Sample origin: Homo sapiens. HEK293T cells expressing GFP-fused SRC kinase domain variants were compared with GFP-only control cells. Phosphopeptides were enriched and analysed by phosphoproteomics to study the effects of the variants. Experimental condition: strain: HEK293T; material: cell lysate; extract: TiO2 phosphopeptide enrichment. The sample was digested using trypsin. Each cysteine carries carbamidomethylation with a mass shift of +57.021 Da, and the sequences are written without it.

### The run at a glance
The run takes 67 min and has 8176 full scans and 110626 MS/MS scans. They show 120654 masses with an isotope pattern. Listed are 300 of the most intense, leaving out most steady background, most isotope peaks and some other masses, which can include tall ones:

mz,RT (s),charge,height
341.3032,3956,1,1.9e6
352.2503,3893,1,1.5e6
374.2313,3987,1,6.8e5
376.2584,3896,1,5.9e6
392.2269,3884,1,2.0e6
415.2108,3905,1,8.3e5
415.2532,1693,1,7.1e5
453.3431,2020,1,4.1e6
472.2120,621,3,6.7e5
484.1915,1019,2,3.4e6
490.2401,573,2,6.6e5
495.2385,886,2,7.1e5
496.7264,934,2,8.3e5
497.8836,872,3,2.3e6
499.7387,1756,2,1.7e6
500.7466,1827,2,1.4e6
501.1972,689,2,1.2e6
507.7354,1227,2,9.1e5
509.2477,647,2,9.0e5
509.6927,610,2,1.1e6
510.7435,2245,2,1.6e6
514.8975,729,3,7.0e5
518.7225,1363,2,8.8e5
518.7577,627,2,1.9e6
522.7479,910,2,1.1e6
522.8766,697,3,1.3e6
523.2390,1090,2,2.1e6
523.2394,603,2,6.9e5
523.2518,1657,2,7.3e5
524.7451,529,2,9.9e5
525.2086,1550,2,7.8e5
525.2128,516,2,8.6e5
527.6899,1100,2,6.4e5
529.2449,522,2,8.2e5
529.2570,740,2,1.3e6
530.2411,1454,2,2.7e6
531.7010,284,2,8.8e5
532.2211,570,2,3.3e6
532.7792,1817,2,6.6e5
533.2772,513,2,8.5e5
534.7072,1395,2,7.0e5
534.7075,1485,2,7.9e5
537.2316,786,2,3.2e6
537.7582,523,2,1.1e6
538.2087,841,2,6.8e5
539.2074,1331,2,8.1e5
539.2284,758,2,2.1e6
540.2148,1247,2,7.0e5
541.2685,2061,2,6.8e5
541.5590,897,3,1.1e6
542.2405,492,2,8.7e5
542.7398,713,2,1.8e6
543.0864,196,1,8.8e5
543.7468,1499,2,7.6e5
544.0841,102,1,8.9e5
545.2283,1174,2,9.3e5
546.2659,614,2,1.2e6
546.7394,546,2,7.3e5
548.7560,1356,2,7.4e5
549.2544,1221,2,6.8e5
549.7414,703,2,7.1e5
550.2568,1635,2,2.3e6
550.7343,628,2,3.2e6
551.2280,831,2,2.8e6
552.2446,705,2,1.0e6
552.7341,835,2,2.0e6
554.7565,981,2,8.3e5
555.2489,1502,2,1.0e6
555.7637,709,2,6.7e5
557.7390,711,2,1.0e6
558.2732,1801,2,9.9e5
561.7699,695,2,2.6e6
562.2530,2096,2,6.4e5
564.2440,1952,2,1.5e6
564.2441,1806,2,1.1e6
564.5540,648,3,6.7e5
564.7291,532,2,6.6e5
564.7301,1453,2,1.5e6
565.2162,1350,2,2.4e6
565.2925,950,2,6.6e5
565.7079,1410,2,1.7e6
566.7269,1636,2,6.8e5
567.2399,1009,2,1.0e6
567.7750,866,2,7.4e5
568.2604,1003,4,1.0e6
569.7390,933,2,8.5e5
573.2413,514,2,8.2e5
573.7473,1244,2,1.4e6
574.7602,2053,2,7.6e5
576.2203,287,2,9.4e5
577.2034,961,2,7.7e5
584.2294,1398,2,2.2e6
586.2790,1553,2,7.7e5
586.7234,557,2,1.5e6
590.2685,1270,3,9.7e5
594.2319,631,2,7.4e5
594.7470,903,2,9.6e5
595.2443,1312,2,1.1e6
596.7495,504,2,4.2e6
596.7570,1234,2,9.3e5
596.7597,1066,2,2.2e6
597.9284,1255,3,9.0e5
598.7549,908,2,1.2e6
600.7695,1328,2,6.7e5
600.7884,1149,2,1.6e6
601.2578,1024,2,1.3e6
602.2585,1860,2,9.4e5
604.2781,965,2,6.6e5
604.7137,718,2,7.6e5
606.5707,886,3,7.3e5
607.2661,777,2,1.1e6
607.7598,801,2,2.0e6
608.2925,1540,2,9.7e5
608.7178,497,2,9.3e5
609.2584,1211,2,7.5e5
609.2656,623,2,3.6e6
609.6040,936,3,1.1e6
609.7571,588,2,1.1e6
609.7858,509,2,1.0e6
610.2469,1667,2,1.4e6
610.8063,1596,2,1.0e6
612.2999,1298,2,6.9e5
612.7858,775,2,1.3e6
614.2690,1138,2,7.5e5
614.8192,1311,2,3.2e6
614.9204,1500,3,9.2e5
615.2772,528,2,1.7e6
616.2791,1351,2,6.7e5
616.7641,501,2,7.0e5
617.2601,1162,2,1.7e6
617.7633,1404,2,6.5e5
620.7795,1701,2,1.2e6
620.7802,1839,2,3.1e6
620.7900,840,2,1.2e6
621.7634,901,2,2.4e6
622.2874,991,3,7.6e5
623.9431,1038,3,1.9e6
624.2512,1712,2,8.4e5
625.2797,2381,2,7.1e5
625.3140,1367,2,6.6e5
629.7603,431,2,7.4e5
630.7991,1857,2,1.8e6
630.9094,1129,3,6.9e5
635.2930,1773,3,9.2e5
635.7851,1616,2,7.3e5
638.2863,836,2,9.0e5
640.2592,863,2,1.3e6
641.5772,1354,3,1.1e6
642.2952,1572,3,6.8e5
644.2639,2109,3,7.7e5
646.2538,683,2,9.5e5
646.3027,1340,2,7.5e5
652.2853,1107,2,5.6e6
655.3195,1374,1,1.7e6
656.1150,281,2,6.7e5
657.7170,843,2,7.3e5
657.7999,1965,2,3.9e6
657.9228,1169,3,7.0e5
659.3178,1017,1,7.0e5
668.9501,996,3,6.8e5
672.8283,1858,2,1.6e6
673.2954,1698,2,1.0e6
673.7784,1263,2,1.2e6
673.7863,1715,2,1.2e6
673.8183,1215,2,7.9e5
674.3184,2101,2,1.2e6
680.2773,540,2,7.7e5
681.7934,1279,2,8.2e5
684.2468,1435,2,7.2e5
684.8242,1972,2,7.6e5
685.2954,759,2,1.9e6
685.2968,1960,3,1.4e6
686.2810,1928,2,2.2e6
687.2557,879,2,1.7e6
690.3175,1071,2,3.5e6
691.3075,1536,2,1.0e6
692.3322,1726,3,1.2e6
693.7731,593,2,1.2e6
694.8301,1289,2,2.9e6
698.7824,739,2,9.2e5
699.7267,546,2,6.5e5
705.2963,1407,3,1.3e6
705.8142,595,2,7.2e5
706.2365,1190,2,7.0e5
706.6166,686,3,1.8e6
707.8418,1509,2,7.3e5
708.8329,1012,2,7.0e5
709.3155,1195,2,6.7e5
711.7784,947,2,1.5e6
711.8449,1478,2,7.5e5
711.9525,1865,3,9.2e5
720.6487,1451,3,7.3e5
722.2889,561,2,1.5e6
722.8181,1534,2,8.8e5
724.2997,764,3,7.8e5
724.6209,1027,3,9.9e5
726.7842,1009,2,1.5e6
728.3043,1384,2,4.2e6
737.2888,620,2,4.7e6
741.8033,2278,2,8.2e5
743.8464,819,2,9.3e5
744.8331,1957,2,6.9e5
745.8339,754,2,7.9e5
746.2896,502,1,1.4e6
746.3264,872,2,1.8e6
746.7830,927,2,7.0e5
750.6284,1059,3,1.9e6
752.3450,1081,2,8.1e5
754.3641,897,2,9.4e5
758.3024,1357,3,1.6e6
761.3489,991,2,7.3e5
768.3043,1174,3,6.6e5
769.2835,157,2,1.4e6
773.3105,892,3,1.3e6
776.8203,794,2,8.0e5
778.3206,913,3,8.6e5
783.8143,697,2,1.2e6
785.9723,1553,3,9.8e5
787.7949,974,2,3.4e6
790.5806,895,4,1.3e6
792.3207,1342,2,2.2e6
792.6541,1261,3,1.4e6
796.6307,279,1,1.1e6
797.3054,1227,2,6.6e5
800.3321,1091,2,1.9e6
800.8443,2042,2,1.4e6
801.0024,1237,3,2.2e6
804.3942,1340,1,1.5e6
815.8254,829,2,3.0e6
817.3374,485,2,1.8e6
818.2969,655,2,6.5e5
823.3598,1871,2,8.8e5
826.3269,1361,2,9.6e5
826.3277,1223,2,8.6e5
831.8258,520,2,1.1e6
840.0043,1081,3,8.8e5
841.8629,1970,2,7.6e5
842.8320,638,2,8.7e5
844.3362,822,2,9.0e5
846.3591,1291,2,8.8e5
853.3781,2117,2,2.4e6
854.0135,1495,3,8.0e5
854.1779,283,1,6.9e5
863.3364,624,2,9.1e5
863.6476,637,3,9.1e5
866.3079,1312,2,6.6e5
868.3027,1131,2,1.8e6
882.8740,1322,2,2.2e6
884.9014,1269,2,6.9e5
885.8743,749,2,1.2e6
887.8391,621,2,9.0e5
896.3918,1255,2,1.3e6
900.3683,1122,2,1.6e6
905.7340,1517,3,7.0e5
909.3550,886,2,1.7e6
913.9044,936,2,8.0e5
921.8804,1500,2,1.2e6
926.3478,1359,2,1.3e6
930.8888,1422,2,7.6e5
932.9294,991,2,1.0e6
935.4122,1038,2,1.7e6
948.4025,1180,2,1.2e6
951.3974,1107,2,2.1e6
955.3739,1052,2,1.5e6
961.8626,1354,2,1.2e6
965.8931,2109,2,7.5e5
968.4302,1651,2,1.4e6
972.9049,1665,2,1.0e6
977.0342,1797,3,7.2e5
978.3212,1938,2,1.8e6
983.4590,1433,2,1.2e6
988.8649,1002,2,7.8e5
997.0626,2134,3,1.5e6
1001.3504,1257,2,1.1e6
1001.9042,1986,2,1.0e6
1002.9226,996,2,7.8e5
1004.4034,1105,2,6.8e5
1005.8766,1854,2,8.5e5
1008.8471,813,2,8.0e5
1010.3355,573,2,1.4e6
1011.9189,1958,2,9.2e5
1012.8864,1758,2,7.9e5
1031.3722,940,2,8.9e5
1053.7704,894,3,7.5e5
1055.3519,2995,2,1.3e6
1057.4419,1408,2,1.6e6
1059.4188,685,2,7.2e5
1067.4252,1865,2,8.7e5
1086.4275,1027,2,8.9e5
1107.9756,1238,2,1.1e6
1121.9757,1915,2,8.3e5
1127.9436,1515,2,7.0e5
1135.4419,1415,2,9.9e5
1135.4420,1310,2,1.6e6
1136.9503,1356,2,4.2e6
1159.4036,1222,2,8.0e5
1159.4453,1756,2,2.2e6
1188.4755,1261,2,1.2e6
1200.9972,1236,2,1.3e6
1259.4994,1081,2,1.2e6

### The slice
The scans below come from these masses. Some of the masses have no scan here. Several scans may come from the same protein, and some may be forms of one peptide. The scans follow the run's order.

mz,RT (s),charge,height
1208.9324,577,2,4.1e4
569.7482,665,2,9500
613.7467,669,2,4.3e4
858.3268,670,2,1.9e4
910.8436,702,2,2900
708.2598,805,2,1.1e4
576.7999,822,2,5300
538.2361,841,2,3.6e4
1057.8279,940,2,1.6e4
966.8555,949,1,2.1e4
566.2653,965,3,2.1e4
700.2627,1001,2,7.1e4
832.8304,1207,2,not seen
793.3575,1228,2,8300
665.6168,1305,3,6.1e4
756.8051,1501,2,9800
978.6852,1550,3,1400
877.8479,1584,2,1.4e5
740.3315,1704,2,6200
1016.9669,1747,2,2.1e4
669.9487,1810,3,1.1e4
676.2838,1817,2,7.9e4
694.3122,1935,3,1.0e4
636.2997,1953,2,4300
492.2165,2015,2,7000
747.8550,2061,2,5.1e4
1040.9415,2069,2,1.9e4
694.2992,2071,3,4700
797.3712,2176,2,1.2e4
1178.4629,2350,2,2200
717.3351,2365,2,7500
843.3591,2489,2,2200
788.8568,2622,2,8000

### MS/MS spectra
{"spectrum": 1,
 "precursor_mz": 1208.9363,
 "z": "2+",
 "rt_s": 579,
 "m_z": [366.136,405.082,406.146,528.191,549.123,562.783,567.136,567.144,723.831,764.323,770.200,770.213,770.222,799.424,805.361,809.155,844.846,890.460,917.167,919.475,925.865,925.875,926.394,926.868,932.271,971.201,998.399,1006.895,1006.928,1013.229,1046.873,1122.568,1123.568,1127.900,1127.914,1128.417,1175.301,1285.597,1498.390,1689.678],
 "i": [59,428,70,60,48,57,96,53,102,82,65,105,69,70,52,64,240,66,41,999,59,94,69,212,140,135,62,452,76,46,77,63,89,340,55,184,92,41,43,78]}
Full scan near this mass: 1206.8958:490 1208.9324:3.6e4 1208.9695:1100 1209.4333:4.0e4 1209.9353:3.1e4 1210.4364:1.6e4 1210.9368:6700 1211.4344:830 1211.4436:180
Annotation: no assignments
Putative IDs: unidentified

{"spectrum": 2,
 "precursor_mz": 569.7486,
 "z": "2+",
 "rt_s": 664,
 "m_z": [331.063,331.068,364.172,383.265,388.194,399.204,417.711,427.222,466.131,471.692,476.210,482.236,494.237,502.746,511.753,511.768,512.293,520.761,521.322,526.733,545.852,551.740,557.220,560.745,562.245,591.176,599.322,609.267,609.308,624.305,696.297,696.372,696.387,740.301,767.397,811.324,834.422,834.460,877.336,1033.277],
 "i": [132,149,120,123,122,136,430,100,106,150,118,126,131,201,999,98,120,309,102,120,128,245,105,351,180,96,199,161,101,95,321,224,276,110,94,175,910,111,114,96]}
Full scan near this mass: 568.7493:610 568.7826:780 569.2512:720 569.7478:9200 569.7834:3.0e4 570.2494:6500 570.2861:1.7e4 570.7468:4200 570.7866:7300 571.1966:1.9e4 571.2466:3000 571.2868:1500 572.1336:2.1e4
Annotation: 399.204 = y3; 512.293 = y4; 599.322 = y5; 696.372 = y6; 877.336 = b8; 520.761 = precursor-98^2+; 560.745 = precursor-18^2+
Putative IDs:
* STSS[+79.9663]PSLHSR, probability 0.35
* S[+79.9663]TSSPSLHSR, probability 0.30
* STS[+79.9663]SPSLHSR, probability 0.15
* ST[+79.9663]SSPSLHSR, probability 0.15
Localization is not certain.
Protein: Anaphase-promoting complex subunit 1 (ANAPC1, Q9H1A4)

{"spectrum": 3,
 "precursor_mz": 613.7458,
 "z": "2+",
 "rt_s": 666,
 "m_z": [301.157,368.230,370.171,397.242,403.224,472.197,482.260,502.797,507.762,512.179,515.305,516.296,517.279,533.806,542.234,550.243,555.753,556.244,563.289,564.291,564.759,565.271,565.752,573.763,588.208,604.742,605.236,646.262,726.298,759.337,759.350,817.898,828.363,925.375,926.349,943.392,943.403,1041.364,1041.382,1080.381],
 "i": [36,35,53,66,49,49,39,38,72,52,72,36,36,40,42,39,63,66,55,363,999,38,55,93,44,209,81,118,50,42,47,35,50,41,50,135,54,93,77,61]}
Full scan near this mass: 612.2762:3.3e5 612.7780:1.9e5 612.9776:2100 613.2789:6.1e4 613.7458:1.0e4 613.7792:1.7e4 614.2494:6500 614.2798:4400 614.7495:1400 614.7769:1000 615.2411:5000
Annotation: 403.224 = y4; 646.262 = y5; 759.350 = y6; 926.349 = y7; 1041.364 = y8; 512.179 = b8^2+; 1080.381 = b9; 828.363 = y7-98; 943.392 = y8-98; 472.197 = y8-98^2+; 370.171 = b4-98; 726.298 = b6-98; 925.375 = b8-98; 564.759 = precursor-98^2+; 604.742 = precursor-18^2+; 605.236 = precursor-17^2+
Putative IDs:
* GKDS[+79.9663]LY[+79.9663]AQGK, probability 0.99
Protein: Large ribosomal subunit protein eL42 (RPL36A, P83881)

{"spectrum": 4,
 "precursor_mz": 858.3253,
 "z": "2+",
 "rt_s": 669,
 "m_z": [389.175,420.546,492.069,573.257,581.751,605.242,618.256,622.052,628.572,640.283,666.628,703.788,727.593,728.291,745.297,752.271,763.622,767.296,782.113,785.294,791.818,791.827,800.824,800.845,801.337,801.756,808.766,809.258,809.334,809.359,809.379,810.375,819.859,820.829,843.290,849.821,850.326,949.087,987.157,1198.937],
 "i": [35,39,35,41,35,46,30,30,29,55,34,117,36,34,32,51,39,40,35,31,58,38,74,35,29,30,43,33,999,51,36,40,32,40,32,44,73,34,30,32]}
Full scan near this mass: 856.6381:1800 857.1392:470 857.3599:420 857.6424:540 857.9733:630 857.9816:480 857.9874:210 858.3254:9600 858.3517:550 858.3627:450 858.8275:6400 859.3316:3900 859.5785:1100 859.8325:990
Annotation: 581.751 = y9^2+; 703.788 = y11^2+; 745.297 = y12-98^2+; 785.294 = y12-18^2+; 843.290 = b8-98; 809.334 = precursor-98^2+; 849.821 = precursor-17^2+; 850.326 = precursor-17^2+ iso1
Putative IDs:
* AGT[+79.9663]EDEEEEEEGRR, probability 0.90
Protein: Proteasome assembly chaperone 1 (PSMG1, O95456)

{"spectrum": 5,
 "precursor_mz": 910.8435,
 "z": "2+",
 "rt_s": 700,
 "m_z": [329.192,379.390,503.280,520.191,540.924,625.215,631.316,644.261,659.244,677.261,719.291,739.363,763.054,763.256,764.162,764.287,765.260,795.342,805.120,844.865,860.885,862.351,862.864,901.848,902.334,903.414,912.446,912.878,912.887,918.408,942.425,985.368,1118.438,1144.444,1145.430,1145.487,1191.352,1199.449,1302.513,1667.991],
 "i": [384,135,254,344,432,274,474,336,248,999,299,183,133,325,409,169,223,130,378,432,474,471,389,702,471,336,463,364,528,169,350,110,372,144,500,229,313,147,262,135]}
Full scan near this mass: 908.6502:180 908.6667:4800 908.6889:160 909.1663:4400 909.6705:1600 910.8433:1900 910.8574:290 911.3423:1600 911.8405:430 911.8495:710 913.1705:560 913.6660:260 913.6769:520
Annotation: 631.316 = y6; 1144.444 = y11; 1302.513 = y13; 677.261 = b7; 764.287 = b8; 520.191 = y10-18^2+; 659.244 = b7-18; 901.848 = precursor-18^2+; 902.334 = precursor-17^2+
Putative IDs:
* MSDNASASS[+79.9663]GSDQGPSSR, probability 0.30
* MSDNASASSGS[+79.9663]DQGPSSR, probability 0.20
* another sequence or form, probability 0.50
Localization is not certain.
Protein: Gamma-tubulin complex component 5 (TUBGCP5, Q96RT8), if the peptide is right

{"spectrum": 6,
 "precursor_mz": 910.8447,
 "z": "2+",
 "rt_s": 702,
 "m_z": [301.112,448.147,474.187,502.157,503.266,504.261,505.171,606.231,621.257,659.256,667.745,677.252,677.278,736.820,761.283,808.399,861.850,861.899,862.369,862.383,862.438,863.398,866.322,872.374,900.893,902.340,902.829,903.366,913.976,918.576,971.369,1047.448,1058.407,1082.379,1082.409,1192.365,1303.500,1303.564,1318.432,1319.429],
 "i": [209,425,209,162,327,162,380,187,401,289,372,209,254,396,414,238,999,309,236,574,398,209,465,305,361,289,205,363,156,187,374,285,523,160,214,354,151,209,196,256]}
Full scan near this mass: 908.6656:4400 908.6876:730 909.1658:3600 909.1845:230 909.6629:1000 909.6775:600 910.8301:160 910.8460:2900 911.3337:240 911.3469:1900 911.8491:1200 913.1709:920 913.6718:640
Annotation: 503.266 = y5; 448.147 = b4; 677.252 = b7; 1318.432 = b13; 872.374 = y9-98; 502.157 = b5-17; 659.256 = b7-18; 861.850 = precursor-98^2+; 902.340 = precursor-17^2+; 301.112 = DNA internal; 1319.429 = b13 iso1
Putative IDs:
* MSDNASASSGS[+79.9663]DQGPSSR, probability 0.20
* MSDNASASSGSDQGPS[+79.9663]SR, probability 0.10
* MSDNASASS[+79.9663]GSDQGPSSR, probability 0.10
* MSDNASASSGSDQGPSS[+79.9663]R, probability 0.10
* another sequence or form, probability 0.50
Localization is not certain.
Protein: Gamma-tubulin complex component 5 (TUBGCP5, Q96RT8), if the peptide is right

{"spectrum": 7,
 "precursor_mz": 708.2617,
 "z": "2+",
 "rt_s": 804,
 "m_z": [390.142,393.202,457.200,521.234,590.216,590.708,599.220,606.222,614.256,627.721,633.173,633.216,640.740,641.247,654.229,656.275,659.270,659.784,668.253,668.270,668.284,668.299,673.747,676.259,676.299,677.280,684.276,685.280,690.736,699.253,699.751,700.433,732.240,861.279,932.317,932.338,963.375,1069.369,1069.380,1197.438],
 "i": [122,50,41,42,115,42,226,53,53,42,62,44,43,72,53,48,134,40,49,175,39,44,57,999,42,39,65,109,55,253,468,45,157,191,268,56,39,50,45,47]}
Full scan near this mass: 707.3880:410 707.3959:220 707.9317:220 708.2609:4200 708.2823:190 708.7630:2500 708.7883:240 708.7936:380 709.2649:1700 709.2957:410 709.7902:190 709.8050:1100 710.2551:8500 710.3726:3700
Annotation: 390.142 = y2; 633.173 = y3; 732.240 = y4; 861.279 = y5; 932.317 = y6; 1069.380 = y7; 1197.438 = y8; 599.220 = y8^2+; 684.276 = b6; 590.216 = y8-18^2+; 590.708 = y8-17^2+; 659.270 = precursor-98^2+; 676.259 = precursor-64^2+; 699.253 = precursor-18^2+; 699.751 = precursor-17^2+
Putative IDs:
* AM[+15.9949]QHAEVY[+79.9663]Y[+79.9663]K, probability 0.99
Protein: Protein PBDC1 (PBDC1, Q9BVG4)

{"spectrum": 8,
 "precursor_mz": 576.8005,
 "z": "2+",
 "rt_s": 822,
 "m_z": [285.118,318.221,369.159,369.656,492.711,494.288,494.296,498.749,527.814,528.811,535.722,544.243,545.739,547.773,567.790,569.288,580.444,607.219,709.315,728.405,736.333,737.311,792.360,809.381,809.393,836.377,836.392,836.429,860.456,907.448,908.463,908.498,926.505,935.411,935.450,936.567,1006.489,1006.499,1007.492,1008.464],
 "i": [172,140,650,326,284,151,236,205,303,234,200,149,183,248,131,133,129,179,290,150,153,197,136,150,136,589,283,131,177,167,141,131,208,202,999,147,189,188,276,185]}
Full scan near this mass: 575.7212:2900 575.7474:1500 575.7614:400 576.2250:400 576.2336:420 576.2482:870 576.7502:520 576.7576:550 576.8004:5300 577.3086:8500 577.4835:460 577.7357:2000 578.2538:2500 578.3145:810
Annotation: 498.749 = y8^2+; 494.288 = b4; 737.311 = b5; 369.159 = b5^2+; 836.377 = b6; 935.450 = b7; 1006.489 = b8; 709.315 = a5; 527.814 = precursor-98^2+; 567.790 = precursor-18^2+
Putative IDs:
* RHVTY[+79.9663]VVAK, probability 0.95
Protein: pre-rRNA 2'-O-ribose RNA methyltransferase FTSJ3 (FTSJ3, Q8IY81)

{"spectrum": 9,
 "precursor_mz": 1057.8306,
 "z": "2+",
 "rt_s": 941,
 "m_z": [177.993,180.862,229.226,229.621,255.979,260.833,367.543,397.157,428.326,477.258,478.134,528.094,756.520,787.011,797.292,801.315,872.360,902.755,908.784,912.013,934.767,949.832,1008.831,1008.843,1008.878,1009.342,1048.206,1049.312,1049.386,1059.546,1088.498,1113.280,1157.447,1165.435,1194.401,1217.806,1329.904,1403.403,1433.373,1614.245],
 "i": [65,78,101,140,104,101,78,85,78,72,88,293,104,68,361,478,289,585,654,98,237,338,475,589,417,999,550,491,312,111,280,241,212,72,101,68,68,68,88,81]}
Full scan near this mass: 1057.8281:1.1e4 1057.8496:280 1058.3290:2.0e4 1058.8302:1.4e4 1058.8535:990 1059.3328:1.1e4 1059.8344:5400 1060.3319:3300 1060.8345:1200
Annotation: no assignments
Putative IDs: no confident match

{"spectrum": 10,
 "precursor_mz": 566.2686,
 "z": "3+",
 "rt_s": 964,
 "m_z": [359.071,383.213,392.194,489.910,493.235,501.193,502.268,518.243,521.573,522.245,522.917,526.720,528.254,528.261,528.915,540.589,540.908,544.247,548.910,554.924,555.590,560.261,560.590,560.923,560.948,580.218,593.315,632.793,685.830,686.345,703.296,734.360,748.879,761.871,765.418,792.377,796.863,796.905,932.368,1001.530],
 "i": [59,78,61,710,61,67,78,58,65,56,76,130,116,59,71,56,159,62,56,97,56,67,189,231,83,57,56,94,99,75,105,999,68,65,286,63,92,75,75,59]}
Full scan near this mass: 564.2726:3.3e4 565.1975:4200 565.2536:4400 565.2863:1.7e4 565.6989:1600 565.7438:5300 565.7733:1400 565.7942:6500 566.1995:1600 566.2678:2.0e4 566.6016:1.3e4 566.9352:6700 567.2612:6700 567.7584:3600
Annotation: 765.418 = y7; 383.213 = y7^2+; 685.830 = y11^2+; 734.360 = y12^2+; 489.910 = y12^3+; 932.368 = b7; 560.261 = precursor-18^3+; 560.590 = precursor-17^3+; 703.296 = PY[+79.9663]KPH internal; 560.923 = precursor-17^3+ iso1
Putative IDs:
* NDPY[+79.9663]KPHPHDLVGK, probability 0.60
* another sequence or form, probability 0.40
Protein: Proto-oncogene c-Rel (REL, Q04864), if the peptide is right

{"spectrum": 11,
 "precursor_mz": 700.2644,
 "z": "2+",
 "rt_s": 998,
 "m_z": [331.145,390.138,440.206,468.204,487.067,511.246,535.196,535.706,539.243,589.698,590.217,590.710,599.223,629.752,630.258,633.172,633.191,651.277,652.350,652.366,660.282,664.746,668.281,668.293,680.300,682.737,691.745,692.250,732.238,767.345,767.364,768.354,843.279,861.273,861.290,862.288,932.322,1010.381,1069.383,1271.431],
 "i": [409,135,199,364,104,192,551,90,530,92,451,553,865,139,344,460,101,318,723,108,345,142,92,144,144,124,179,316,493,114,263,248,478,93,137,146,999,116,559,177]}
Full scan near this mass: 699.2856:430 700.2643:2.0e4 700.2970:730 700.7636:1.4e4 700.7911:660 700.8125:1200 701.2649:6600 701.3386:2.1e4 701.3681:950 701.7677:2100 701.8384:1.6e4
Compared with scan 7, the neutral mass is about 15.99 Da lighter. Shared peaks include that scan's y2, y3, y4, y5, y6, y7 and y8^2+. Shifted by that mass: that scan's b6 to 668.281.
Annotation: 390.138 = y2; 633.172 = y3; 732.238 = y4; 861.290 = y5; 932.322 = y6; 1069.383 = y7; 535.196 = y7^2+; 599.223 = y8^2+; 664.746 = y9^2+; 331.145 = b3; 468.204 = b4; 539.243 = b5; 668.281 = b6; 767.345 = b7; 1010.381 = b8; 843.279 = y5-18; 590.217 = y8-18^2+; 590.710 = y8-17^2+; 440.206 = a4; 511.246 = a5; 651.277 = precursor-98^2+; 691.745 = precursor-17^2+; 487.067 = Y[+79.9663]Y[+79.9663] internal; 862.288 = y5 iso1
Putative IDs:
* AMQHAEVY[+79.9663]Y[+79.9663]K, probability 0.99
Protein: Protein PBDC1 (PBDC1, Q9BVG4)

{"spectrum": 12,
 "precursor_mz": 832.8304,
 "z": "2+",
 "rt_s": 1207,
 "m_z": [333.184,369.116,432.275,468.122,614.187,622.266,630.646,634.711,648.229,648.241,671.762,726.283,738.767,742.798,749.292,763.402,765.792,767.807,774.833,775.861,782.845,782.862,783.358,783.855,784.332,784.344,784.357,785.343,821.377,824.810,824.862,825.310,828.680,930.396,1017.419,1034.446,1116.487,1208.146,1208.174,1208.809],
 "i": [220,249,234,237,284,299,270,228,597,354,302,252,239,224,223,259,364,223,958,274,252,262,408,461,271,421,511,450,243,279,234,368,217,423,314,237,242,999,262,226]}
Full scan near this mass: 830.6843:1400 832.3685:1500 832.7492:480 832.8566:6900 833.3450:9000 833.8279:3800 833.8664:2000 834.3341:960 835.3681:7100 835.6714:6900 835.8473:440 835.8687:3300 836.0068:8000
Annotation: 333.184 = y3; 763.402 = y7; 930.396 = y8; 1017.419 = y9; 1116.487 = y10; 648.229 = b6
Putative IDs:
* SGCDEVSS[+79.9663]TSEIGTR, probability 0.50
* SGCDEVSSTS[+79.9663]EIGTR, probability 0.25
* SGCDEVSST[+79.9663]SEIGTR, probability 0.05
* another sequence or form, probability 0.20
Localization is not certain.
Protein: Zinc finger protein 106 (ZNF106, Q9H2Y7)

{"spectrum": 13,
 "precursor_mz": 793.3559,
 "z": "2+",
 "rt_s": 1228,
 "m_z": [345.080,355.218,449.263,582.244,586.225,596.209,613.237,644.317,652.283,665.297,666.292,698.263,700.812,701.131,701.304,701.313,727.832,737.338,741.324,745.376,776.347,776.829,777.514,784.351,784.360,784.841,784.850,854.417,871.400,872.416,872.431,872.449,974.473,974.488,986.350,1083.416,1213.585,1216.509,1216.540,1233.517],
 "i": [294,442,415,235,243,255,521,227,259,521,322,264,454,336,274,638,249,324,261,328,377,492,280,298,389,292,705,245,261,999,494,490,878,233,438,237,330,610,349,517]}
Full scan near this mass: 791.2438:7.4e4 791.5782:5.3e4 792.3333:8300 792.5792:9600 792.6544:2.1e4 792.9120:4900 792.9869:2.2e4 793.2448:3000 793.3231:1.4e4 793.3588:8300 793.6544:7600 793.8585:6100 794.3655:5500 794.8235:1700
Annotation: 872.416 = y8; 1216.509 = y10; 665.297 = y11^2+; 700.812 = y12^2+; 613.237 = b5; 854.417 = y8-18; 727.832 = y13-17^2+; 596.209 = b5-17; 784.351 = precursor-18^2+; 784.841 = precursor-17^2+; 701.313 = y12^2+ iso1
Putative IDs:
* NAALY[+79.9663]TGSSDHTIR, probability 0.90
Protein: Zinc finger protein 106 (ZNF106, Q9H2Y7)

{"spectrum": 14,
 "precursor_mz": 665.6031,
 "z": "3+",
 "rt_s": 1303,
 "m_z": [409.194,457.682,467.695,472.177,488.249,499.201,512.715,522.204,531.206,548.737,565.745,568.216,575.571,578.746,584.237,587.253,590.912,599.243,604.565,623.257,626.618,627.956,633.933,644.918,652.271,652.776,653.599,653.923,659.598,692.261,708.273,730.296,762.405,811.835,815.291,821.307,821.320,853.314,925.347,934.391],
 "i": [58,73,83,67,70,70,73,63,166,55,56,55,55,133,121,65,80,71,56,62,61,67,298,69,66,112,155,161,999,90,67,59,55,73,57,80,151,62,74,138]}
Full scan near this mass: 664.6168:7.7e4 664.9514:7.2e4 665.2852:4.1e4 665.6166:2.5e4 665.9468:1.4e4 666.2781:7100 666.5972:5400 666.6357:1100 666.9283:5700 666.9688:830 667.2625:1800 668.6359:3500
Annotation: 692.261 = y5; 821.307 = y6; 934.391 = y7; 467.695 = y7^2+; 708.273 = y10^2+; 531.206 = b8^2+; 652.271 = b10^2+; 522.204 = b8-18^2+; 578.746 = b9-18^2+; 730.296 = b12-18^2+; 659.598 = precursor-18^3+
Putative IDs:
* EAEHLY[+79.9663]HTLESSY[+79.9663]QK, probability 0.80
* EAEHLY[+79.9663]HTLESS[+79.9663]YQK, probability 0.05
* another sequence or form, probability 0.15
Localization is not certain.
Protein: CLIP-associating protein 1 (CLASP1, Q7Z460)

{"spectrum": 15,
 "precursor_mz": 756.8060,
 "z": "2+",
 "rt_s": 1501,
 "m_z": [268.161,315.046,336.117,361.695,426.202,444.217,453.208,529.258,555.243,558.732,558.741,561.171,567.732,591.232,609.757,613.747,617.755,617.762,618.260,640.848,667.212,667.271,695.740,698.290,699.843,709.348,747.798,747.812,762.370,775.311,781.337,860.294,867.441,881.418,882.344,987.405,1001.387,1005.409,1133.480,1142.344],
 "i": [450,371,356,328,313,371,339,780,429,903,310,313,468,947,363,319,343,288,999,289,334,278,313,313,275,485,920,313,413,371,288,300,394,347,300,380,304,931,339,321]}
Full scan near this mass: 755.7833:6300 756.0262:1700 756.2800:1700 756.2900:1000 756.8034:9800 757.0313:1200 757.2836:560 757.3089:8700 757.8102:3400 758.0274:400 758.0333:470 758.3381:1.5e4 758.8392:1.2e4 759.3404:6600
Annotation: 762.370 = y6; 1005.409 = y7; 1133.480 = y8; 617.762 = y9^2+; 987.405 = y7-18; 558.732 = y8-17^2+; 747.798 = precursor-18^2+; 453.208 = DHIS internal
Putative IDs:
* DYTQY[+79.9663]YDHISK, probability 0.85
* another sequence or form, probability 0.15
Protein: Translation initiation factor eIF2 assembly protein (CDC123, O75794)

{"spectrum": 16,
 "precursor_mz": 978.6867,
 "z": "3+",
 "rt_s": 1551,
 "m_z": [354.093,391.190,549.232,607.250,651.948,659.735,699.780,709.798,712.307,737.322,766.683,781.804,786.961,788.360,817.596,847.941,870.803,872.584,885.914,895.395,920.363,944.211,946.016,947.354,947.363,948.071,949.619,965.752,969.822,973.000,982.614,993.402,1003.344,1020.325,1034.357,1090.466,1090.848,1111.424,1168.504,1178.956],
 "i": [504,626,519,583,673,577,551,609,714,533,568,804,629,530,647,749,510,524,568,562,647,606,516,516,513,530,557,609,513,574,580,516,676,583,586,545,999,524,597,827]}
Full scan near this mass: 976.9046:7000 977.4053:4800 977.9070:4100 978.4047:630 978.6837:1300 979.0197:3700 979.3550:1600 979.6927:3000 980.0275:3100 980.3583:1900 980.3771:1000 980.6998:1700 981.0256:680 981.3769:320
Annotation: 391.190 = y3; 737.322 = y6; 895.395 = y8; 549.232 = y10^2+; 1020.325 = b16^2+; 993.402 = y9-17; 1090.848 = b18-17^2+; 946.016 = precursor-98^3+; 973.000 = precursor-17^3+
Putative IDs:
* RYEPY[+79.9663]GMY[+79.9663]SDDDANSDASSVCSER, probability 0.25
* RY[+79.9663]EPYGMY[+79.9663]SDDDANSDASSVCSER, probability 0.20
* RY[+79.9663]EPY[+79.9663]GMYSDDDANSDASSVCSER, probability 0.05
* another sequence or form, probability 0.50
Localization is not certain.
Protein: CLIP-associating protein 1 (CLASP1, Q7Z460), if the peptide is right

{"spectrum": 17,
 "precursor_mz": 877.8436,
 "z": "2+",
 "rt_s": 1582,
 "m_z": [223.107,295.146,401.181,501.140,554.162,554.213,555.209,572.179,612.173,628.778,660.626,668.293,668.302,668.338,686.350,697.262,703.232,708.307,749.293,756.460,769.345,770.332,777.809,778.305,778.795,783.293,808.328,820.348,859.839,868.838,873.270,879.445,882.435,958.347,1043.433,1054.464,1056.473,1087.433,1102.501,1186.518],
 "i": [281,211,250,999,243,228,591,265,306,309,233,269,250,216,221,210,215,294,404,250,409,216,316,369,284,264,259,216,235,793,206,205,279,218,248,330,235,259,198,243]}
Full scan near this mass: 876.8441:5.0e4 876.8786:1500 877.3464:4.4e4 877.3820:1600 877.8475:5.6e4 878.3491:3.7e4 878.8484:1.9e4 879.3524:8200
Annotation: 555.209 = y3; 668.293 = y4; 769.345 = y5; 882.435 = y6; 1054.464 = y8; 749.293 = y11^2+; 777.809 = y12^2+; 501.140 = b4; 572.179 = b5; 873.270 = b8; 554.162 = b5-18; 868.838 = precursor-18^2+; 778.305 = y12^2+ iso1
Putative IDs:
* AEGY[+79.9663]AEGDLTLY[+79.9663]HR, probability 0.99
Protein: pre-rRNA 2'-O-ribose RNA methyltransferase FTSJ3 (FTSJ3, Q8IY81)

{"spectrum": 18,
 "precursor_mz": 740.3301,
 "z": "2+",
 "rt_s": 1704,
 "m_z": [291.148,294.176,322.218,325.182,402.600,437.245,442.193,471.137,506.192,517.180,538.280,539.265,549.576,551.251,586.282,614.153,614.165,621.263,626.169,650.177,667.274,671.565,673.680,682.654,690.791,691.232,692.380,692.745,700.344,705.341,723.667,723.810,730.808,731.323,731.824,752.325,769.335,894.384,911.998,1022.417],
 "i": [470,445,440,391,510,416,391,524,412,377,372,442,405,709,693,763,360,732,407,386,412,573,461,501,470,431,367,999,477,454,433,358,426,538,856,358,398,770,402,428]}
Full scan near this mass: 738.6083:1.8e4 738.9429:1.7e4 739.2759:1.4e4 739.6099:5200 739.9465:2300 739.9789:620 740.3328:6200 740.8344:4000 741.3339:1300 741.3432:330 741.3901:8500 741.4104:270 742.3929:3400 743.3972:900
Annotation: no assignments
Putative IDs: unassigned

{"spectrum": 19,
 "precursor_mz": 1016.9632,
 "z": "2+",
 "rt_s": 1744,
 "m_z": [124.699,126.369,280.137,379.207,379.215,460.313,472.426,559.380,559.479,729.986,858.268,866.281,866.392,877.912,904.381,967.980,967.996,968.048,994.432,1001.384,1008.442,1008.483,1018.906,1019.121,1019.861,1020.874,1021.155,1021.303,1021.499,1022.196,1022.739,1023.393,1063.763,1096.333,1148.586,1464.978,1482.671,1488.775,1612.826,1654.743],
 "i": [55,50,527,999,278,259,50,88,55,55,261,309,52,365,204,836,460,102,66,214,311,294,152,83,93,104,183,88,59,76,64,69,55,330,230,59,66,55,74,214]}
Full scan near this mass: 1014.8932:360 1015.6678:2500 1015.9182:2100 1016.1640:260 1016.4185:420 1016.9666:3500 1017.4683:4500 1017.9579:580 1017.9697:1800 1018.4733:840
Annotation: 460.313 = y4; 559.380 = y5; 1654.743 = y14; 280.137 = b3; 379.207 = b4; 1001.384 = b9; 967.980 = precursor-98^2+; 1008.442 = precursor-17^2+
Putative IDs:
* AAHVPENS[+79.9663]DTEQDVLTVK, probability 0.35
* AAHVPENSDT[+79.9663]EQDVLTVK, probability 0.20
* another sequence or form, probability 0.45
Localization is not certain.
Protein: Zinc finger protein 106 (ZNF106, Q9H2Y7), if the peptide is right

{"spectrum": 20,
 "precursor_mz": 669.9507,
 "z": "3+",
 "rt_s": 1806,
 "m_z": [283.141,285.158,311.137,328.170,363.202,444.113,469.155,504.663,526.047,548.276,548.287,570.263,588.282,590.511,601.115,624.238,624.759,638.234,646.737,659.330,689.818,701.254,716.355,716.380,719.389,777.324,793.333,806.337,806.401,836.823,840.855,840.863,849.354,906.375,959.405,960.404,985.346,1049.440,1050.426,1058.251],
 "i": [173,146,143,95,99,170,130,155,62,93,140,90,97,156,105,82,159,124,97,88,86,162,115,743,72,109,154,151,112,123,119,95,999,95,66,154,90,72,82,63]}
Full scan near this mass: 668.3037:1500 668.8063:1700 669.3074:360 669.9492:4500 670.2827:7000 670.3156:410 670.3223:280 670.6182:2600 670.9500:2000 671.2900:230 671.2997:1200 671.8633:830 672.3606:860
Annotation: 548.287 = y4; 716.380 = y6; 959.405 = y7; 777.324 = y13^2+; 849.354 = y15^2+; 311.137 = b2; 1049.440 = b10; 646.737 = b11^2+; 840.855 = y15-17^2+; 283.141 = a2
Putative IDs:
* YFSGAHDGDVY[+79.9663]PAWSQK, probability 0.90
Protein: Zinc finger and BTB domain-containing protein 7A (ZBTB7A, O95365)

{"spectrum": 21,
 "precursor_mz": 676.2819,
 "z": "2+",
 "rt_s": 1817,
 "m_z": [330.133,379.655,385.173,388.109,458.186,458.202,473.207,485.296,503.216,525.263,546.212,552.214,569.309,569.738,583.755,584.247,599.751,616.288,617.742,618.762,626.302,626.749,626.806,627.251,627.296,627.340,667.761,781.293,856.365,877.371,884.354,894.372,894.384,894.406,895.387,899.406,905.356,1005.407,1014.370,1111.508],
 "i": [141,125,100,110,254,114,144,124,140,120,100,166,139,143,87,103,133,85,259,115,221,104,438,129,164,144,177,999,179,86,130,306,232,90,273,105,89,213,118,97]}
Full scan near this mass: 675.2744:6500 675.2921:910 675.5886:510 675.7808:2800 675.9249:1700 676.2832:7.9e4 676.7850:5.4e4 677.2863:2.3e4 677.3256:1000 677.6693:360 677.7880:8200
Annotation: 781.293 = y5; 894.372 = y6; 626.749 = y9^2+; 330.133 = b3; 458.186 = b4; 1005.407 = y7-17; 503.216 = y7-17^2+; 617.742 = y9-18^2+; 627.296 = precursor-98^2+; 667.761 = precursor-17^2+; 627.251 = y9^2+ iso1
Putative IDs:
* VDDQIY[+79.9663]SEFR, probability 0.90
Protein: Protein PBDC1 (PBDC1, Q9BVG4)

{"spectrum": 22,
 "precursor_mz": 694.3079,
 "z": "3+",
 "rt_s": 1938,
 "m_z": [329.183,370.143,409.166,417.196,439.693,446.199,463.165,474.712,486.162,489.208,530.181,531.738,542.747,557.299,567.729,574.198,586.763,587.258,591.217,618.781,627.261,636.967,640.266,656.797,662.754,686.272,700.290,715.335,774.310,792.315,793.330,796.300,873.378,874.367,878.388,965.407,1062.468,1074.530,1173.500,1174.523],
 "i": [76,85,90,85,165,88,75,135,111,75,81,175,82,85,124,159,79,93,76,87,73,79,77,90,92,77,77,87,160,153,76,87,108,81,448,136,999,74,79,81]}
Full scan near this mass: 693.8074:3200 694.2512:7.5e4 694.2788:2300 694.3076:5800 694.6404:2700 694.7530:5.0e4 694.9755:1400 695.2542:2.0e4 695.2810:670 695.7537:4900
Annotation: 878.388 = y6; 439.693 = y6^2+; 965.407 = y7; 1062.468 = y8; 531.738 = y8^2+; 463.165 = b4; 792.315 = b7; 1173.500 = y9-17; 586.763 = y9-18^2+; 587.258 = y9-17^2+; 574.198 = b5-18; 774.310 = b7-18; 873.378 = b8-18; 874.367 = b8-17; 329.183 = TVQ internal; 417.196 = SEVT internal
Putative IDs:
* CTNSEVTVQPSPY[+79.9663]LSYR, probability 0.65
* CTNSEVTVQPSPYLSY[+79.9663]R, probability 0.20
Localization is not certain.
Protein: Translation initiation factor eIF2 assembly protein (CDC123, O75794)

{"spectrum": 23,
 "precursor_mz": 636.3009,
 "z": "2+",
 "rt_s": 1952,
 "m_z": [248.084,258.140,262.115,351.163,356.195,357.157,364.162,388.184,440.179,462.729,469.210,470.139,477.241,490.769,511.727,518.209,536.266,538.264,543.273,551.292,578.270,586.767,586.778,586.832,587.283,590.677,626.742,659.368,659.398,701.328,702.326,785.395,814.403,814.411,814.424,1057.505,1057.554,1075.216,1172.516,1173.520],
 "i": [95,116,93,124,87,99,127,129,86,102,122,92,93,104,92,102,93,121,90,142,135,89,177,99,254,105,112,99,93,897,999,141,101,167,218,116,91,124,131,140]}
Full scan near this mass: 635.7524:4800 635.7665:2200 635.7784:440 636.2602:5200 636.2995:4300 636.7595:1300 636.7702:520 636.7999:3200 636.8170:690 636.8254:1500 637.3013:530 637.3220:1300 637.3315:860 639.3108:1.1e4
Compared with scan 21, the neutral mass is about 79.96 Da lighter. Moved by the same mass, divided by the ion's charge: that scan's y5 to 701.328, y6 to 814.411, y9^2+ to 586.767.
Annotation: 538.264 = y4; 701.328 = y5; 814.411 = y6; 1057.505 = y8; 1172.516 = y9; 586.767 = y9^2+; 462.729 = y7-18^2+; 440.179 = b4-18; 1173.520 = y9 iso1
Putative IDs:
* VDDQIYSEFR, probability 0.99
Protein: Protein PBDC1 (PBDC1, Q9BVG4)

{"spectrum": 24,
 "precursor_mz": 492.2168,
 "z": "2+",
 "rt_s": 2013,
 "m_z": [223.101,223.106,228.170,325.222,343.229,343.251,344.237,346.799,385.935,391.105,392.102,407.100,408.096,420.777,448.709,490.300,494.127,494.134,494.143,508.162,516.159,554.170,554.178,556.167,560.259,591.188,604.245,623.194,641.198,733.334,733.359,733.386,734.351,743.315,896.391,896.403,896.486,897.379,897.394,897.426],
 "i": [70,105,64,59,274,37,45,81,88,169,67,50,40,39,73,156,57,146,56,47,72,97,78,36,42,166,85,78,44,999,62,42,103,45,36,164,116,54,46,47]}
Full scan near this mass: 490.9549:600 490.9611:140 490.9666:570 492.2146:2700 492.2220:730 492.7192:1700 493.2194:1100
Annotation: 343.229 = y3; 490.300 = y4; 733.334 = y5; 896.391 = y6; 448.709 = y6^2+; 494.134 = b3; 641.198 = b4; 228.170 = y2-18; 325.222 = y3-18; 623.194 = b4-18; 223.106 = a2; 391.105 = Y[+79.9663]F internal; 407.100 = YY[+79.9663] internal; 554.170 = YY[+79.9663]F internal
Putative IDs:
* SYY[+79.9663]FPVK, probability 0.99
Protein: Splicing factor 3B subunit 3 (SF3B3, Q15393)

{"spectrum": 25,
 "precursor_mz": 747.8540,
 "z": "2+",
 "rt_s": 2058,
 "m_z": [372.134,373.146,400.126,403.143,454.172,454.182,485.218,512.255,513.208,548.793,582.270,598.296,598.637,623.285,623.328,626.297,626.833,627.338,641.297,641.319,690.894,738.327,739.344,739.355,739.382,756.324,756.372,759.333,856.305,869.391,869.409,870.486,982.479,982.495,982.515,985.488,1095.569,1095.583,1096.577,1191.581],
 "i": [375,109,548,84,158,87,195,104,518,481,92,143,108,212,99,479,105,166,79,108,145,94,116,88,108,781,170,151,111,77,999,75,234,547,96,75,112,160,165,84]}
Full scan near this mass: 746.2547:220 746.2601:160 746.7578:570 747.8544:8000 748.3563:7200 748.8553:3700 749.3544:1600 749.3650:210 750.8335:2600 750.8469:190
Annotation: 512.255 = y4; 641.297 = y5; 756.324 = y6; 869.409 = y7; 982.495 = y8; 1095.583 = y9; 400.126 = b3; 513.208 = b4; 626.297 = b5; 739.382 = b6; 623.285 = y5-18; 738.327 = y6-18; 372.134 = a3; 485.218 = a4; 598.296 = a5; 739.344 = precursor-17^2+; 1096.577 = y9 iso1
Putative IDs:
* Y[+79.9663]GVIILDEAHER, probability 0.99
Protein: ATP-dependent RNA helicase DHX15 (DHX15, O43143)

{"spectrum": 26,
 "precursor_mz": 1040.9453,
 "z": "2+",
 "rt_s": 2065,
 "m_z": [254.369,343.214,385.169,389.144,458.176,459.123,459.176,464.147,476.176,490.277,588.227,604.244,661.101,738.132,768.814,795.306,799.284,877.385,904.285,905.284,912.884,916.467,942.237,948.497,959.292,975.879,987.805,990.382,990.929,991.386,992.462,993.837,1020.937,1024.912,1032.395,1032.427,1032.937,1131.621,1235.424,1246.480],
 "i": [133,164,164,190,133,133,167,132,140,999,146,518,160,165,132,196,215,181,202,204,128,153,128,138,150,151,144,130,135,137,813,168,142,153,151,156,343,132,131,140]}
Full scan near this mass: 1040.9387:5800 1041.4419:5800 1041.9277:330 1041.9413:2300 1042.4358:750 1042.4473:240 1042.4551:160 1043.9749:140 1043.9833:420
Annotation: 343.214 = y3; 490.277 = y4; 389.144 = b3; 476.176 = b4; 604.244 = b5; 904.285 = b7; 975.879 = y16-17^2+; 458.176 = b4-18; 1032.427 = precursor-17^2+; 905.284 = b7 iso1; 1032.937 = precursor-17^2+ iso1
Putative IDs:
* LDCSQGY[+79.9663]TEENTIFAPR, probability 0.85
* another sequence or form, probability 0.15
Protein: Protein PBDC1 (PBDC1, Q9BVG4)

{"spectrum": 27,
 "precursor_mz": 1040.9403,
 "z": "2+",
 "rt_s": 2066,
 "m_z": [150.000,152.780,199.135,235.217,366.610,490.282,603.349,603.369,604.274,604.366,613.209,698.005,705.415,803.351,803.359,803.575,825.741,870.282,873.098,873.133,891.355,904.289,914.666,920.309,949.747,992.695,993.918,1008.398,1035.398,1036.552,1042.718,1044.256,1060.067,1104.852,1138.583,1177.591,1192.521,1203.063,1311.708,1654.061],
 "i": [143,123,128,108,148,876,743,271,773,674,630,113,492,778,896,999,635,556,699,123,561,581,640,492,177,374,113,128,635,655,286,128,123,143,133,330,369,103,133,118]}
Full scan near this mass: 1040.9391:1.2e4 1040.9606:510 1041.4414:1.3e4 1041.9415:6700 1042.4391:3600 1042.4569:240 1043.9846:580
Annotation: 490.282 = y4; 603.369 = y5; 1177.591 = y10; 803.351 = y13^2+; 904.289 = b7
Putative IDs:
* LDCSQGY[+79.9663]TEENTIFAPR, probability 0.90
Protein: Protein PBDC1 (PBDC1, Q9BVG4)

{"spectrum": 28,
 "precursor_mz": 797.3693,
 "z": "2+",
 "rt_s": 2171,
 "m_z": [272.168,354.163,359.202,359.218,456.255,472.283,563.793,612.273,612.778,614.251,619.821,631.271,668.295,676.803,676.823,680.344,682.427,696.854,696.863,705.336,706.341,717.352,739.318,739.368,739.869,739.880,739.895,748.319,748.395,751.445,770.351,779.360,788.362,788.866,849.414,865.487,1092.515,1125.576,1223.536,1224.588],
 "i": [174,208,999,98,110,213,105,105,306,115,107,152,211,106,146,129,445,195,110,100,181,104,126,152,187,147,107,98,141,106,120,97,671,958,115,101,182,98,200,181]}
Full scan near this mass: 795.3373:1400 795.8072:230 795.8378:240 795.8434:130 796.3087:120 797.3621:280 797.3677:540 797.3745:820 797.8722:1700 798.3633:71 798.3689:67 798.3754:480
Annotation: 272.168 = y2; 359.202 = y3; 472.283 = y4; 682.427 = y6; 849.414 = y7; 1092.515 = y9; 1223.536 = y10; 612.273 = y10^2+; 676.803 = y11^2+; 631.271 = b5; 751.445 = y7-98; 865.487 = y8-98; 1125.576 = y10-98; 354.163 = b3-17; 614.251 = b5-17; 1224.588 = b11-98; 788.362 = precursor-18^2+; 788.866 = precursor-18^2+ iso1
Putative IDs:
* QLEMENS[+79.9663]PLLSPR, probability 0.99
Protein: Band 4.1-like protein 5 (EPB41L5, Q9HCM4)

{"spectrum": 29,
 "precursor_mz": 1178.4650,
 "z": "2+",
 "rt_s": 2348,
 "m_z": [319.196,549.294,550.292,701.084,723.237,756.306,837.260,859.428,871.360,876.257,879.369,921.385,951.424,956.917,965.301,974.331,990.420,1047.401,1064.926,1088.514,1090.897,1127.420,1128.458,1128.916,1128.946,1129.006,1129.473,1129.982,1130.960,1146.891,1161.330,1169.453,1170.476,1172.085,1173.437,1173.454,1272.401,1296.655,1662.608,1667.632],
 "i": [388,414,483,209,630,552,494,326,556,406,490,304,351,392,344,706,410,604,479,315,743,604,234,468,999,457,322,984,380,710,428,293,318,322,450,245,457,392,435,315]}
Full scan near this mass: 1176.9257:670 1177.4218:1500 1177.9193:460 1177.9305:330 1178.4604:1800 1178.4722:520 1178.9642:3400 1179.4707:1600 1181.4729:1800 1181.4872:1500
Annotation: 319.196 = y3; 549.294 = y5; 859.428 = y7; 837.260 = b7; 956.917 = y17-98^2+; 876.257 = b8-18; 1173.437 = b11-98; 1129.473 = precursor-98^2+; 1169.453 = precursor-18^2+
Putative IDs:
* TEDTDCDGS[+79.9663]PLPEYFTEATK, probability 0.85
* another sequence or form, probability 0.15
Protein: Tyrosine-protein phosphatase non-receptor type 13 (PTPN13, Q12923)

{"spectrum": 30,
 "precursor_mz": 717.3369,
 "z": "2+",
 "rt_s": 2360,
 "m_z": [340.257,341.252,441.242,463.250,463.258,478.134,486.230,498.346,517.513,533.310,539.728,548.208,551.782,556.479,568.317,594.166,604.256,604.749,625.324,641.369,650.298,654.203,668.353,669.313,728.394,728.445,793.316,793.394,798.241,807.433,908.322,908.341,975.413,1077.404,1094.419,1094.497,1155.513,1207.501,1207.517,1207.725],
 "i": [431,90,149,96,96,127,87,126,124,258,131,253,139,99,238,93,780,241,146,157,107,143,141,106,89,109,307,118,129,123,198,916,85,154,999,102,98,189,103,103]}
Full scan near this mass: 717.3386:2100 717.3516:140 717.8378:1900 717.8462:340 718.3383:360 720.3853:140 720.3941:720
Annotation: 463.250 = y4; 793.316 = y6; 908.341 = y7; 1094.419 = y8; 1207.501 = y9; 604.256 = y9^2+; 340.257 = b3; 641.369 = b5; 728.394 = b6; 1077.404 = y8-17; 1155.513 = b9-18; 668.353 = precursor-98^2+
Putative IDs:
* LIIWDSY[+79.9663]TTNK, probability 0.99
Protein: Guanine nucleotide-binding protein G(I)/G(S)/G(T) subunit beta-2 (GNB2, P62879) (or a close relative)

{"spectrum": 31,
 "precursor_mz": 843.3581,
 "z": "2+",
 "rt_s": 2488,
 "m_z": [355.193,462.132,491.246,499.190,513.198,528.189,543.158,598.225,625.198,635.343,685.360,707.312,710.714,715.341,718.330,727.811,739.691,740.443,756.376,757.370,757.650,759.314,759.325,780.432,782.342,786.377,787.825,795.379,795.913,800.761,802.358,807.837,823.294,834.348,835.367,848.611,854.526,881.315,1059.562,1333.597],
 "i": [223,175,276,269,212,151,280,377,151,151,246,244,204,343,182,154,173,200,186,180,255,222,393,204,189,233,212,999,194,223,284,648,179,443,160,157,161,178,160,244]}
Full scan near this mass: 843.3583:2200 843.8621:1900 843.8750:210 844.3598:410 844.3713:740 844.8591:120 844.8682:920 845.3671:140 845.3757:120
Annotation: 491.246 = y5; 707.312 = y7; 759.314 = y13^2+; 807.837 = y14^2+; 355.193 = b4; 598.225 = b5; 834.348 = precursor-18^2+
Putative IDs:
* APSVY[+79.9663]SFFSEEGTGK, probability 0.85
* another sequence or form, probability 0.15
Protein: Zinc finger protein 106 (ZNF106, Q9H2Y7)

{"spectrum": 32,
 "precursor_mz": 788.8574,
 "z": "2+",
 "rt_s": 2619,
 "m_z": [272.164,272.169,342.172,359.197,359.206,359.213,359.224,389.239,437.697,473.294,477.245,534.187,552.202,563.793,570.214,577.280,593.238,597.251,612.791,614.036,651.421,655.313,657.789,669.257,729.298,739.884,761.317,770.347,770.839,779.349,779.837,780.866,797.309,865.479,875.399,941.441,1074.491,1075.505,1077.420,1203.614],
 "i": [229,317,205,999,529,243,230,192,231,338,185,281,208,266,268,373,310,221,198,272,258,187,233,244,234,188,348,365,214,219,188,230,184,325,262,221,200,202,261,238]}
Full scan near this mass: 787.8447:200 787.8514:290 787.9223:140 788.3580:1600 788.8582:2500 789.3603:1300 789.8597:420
Annotation: 272.169 = y2; 359.206 = y3; 342.172 = y3-17; 865.479 = y8-98; 1074.491 = y9-18; 797.309 = b7-98; 779.837 = precursor-18^2+
Putative IDs:
* [-17.0265]-QLEMENS[+79.9663]PLLSPR, probability 0.90
Protein: Band 4.1-like protein 5 (EPB41L5, Q9HCM4)

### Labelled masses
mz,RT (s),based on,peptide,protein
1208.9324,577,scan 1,no label,-
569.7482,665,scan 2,STSS[+79.9663]PSLHSR (site uncertain),ANAPC1
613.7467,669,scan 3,GKDS[+79.9663]LY[+79.9663]AQGK,RPL36A
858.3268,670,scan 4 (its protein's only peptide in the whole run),AGT[+79.9663]EDEEEEEEGRR,PSMG1 (rests on one peptide)
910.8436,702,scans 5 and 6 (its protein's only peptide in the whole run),MSDNASASS[+79.9663]GSDQGPSSR (only a guess),"TUBGCP5, if the peptide is right (rests on one peptide)"
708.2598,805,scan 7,AM[+15.9949]QHAEVY[+79.9663]Y[+79.9663]K,PBDC1
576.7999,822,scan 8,RHVTY[+79.9663]VVAK,FTSJ3
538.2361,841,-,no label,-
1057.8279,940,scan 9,no label,-
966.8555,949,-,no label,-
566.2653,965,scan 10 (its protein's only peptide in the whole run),NDPY[+79.9663]KPHPHDLVGK (uncertain),"REL, if the peptide is right (rests on one peptide)"
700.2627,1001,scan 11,AMQHAEVY[+79.9663]Y[+79.9663]K,PBDC1
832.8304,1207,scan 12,SGCDEVSS[+79.9663]TSEIGTR (site uncertain),ZNF106
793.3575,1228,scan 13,NAALY[+79.9663]TGSSDHTIR,ZNF106
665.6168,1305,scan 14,EAEHLY[+79.9663]HTLESSY[+79.9663]QK (site uncertain),CLASP1
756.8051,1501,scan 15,DYTQY[+79.9663]YDHISK,CDC123
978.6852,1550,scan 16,RYEPY[+79.9663]GMY[+79.9663]SDDDANSDASSVCSER (only a guess),"CLASP1, if the peptide is right"
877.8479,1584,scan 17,AEGY[+79.9663]AEGDLTLY[+79.9663]HR,FTSJ3
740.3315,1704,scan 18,no label,-
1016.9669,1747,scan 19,AAHVPENS[+79.9663]DTEQDVLTVK (only a guess),"ZNF106, if the peptide is right"
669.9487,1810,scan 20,YFSGAHDGDVY[+79.9663]PAWSQK,ZBTB7A
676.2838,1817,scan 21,VDDQIY[+79.9663]SEFR,PBDC1
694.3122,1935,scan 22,CTNSEVTVQPSPY[+79.9663]LSYR (site uncertain),CDC123
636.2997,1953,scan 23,VDDQIYSEFR,PBDC1
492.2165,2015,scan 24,SYY[+79.9663]FPVK,SF3B3
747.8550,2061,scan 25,Y[+79.9663]GVIILDEAHER,DHX15
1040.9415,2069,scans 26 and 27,LDCSQGY[+79.9663]TEENTIFAPR,PBDC1
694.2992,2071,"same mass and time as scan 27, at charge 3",LDCSQGY[+79.9663]TEENTIFAPR,PBDC1
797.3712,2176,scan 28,QLEMENS[+79.9663]PLLSPR,EPB41L5
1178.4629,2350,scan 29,TEDTDCDGS[+79.9663]PLPEYFTEATK,PTPN13
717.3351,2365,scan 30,LIIWDSY[+79.9663]TTNK,GNB2 (or a close relative)
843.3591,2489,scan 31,APSVY[+79.9663]SFFSEEGTGK,ZNF106
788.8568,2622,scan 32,[-17.0265]-QLEMENS[+79.9663]PLLSPR,EPB41L5

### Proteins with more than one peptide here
- Scans 7, 11, 21, 23, 26 and 27: 3 peptides of Protein PBDC1 (PBDC1, Q9BVG4). These scans cover residues 43-52, 67-76 and 123-139 of its 233 residues.
- Scans 8 and 17: 2 peptides of pre-rRNA 2'-O-ribose RNA methyltransferase FTSJ3 (FTSJ3, Q8IY81). These scans cover residues 238-251 and 796-804 of its 847 residues.
- Scans 12, 13 and 31: 3 peptides of Zinc finger protein 106 (ZNF106, Q9H2Y7). These scans cover residues 870-884, 1470-1484 and 1586-1599 of its 1883 residues. Scan 19 may belong here too.
- Scans 15 and 22: 2 peptides of Translation initiation factor eIF2 assembly protein (CDC123, O75794). These scans cover residues 194-204 and 289-305 of its 336 residues.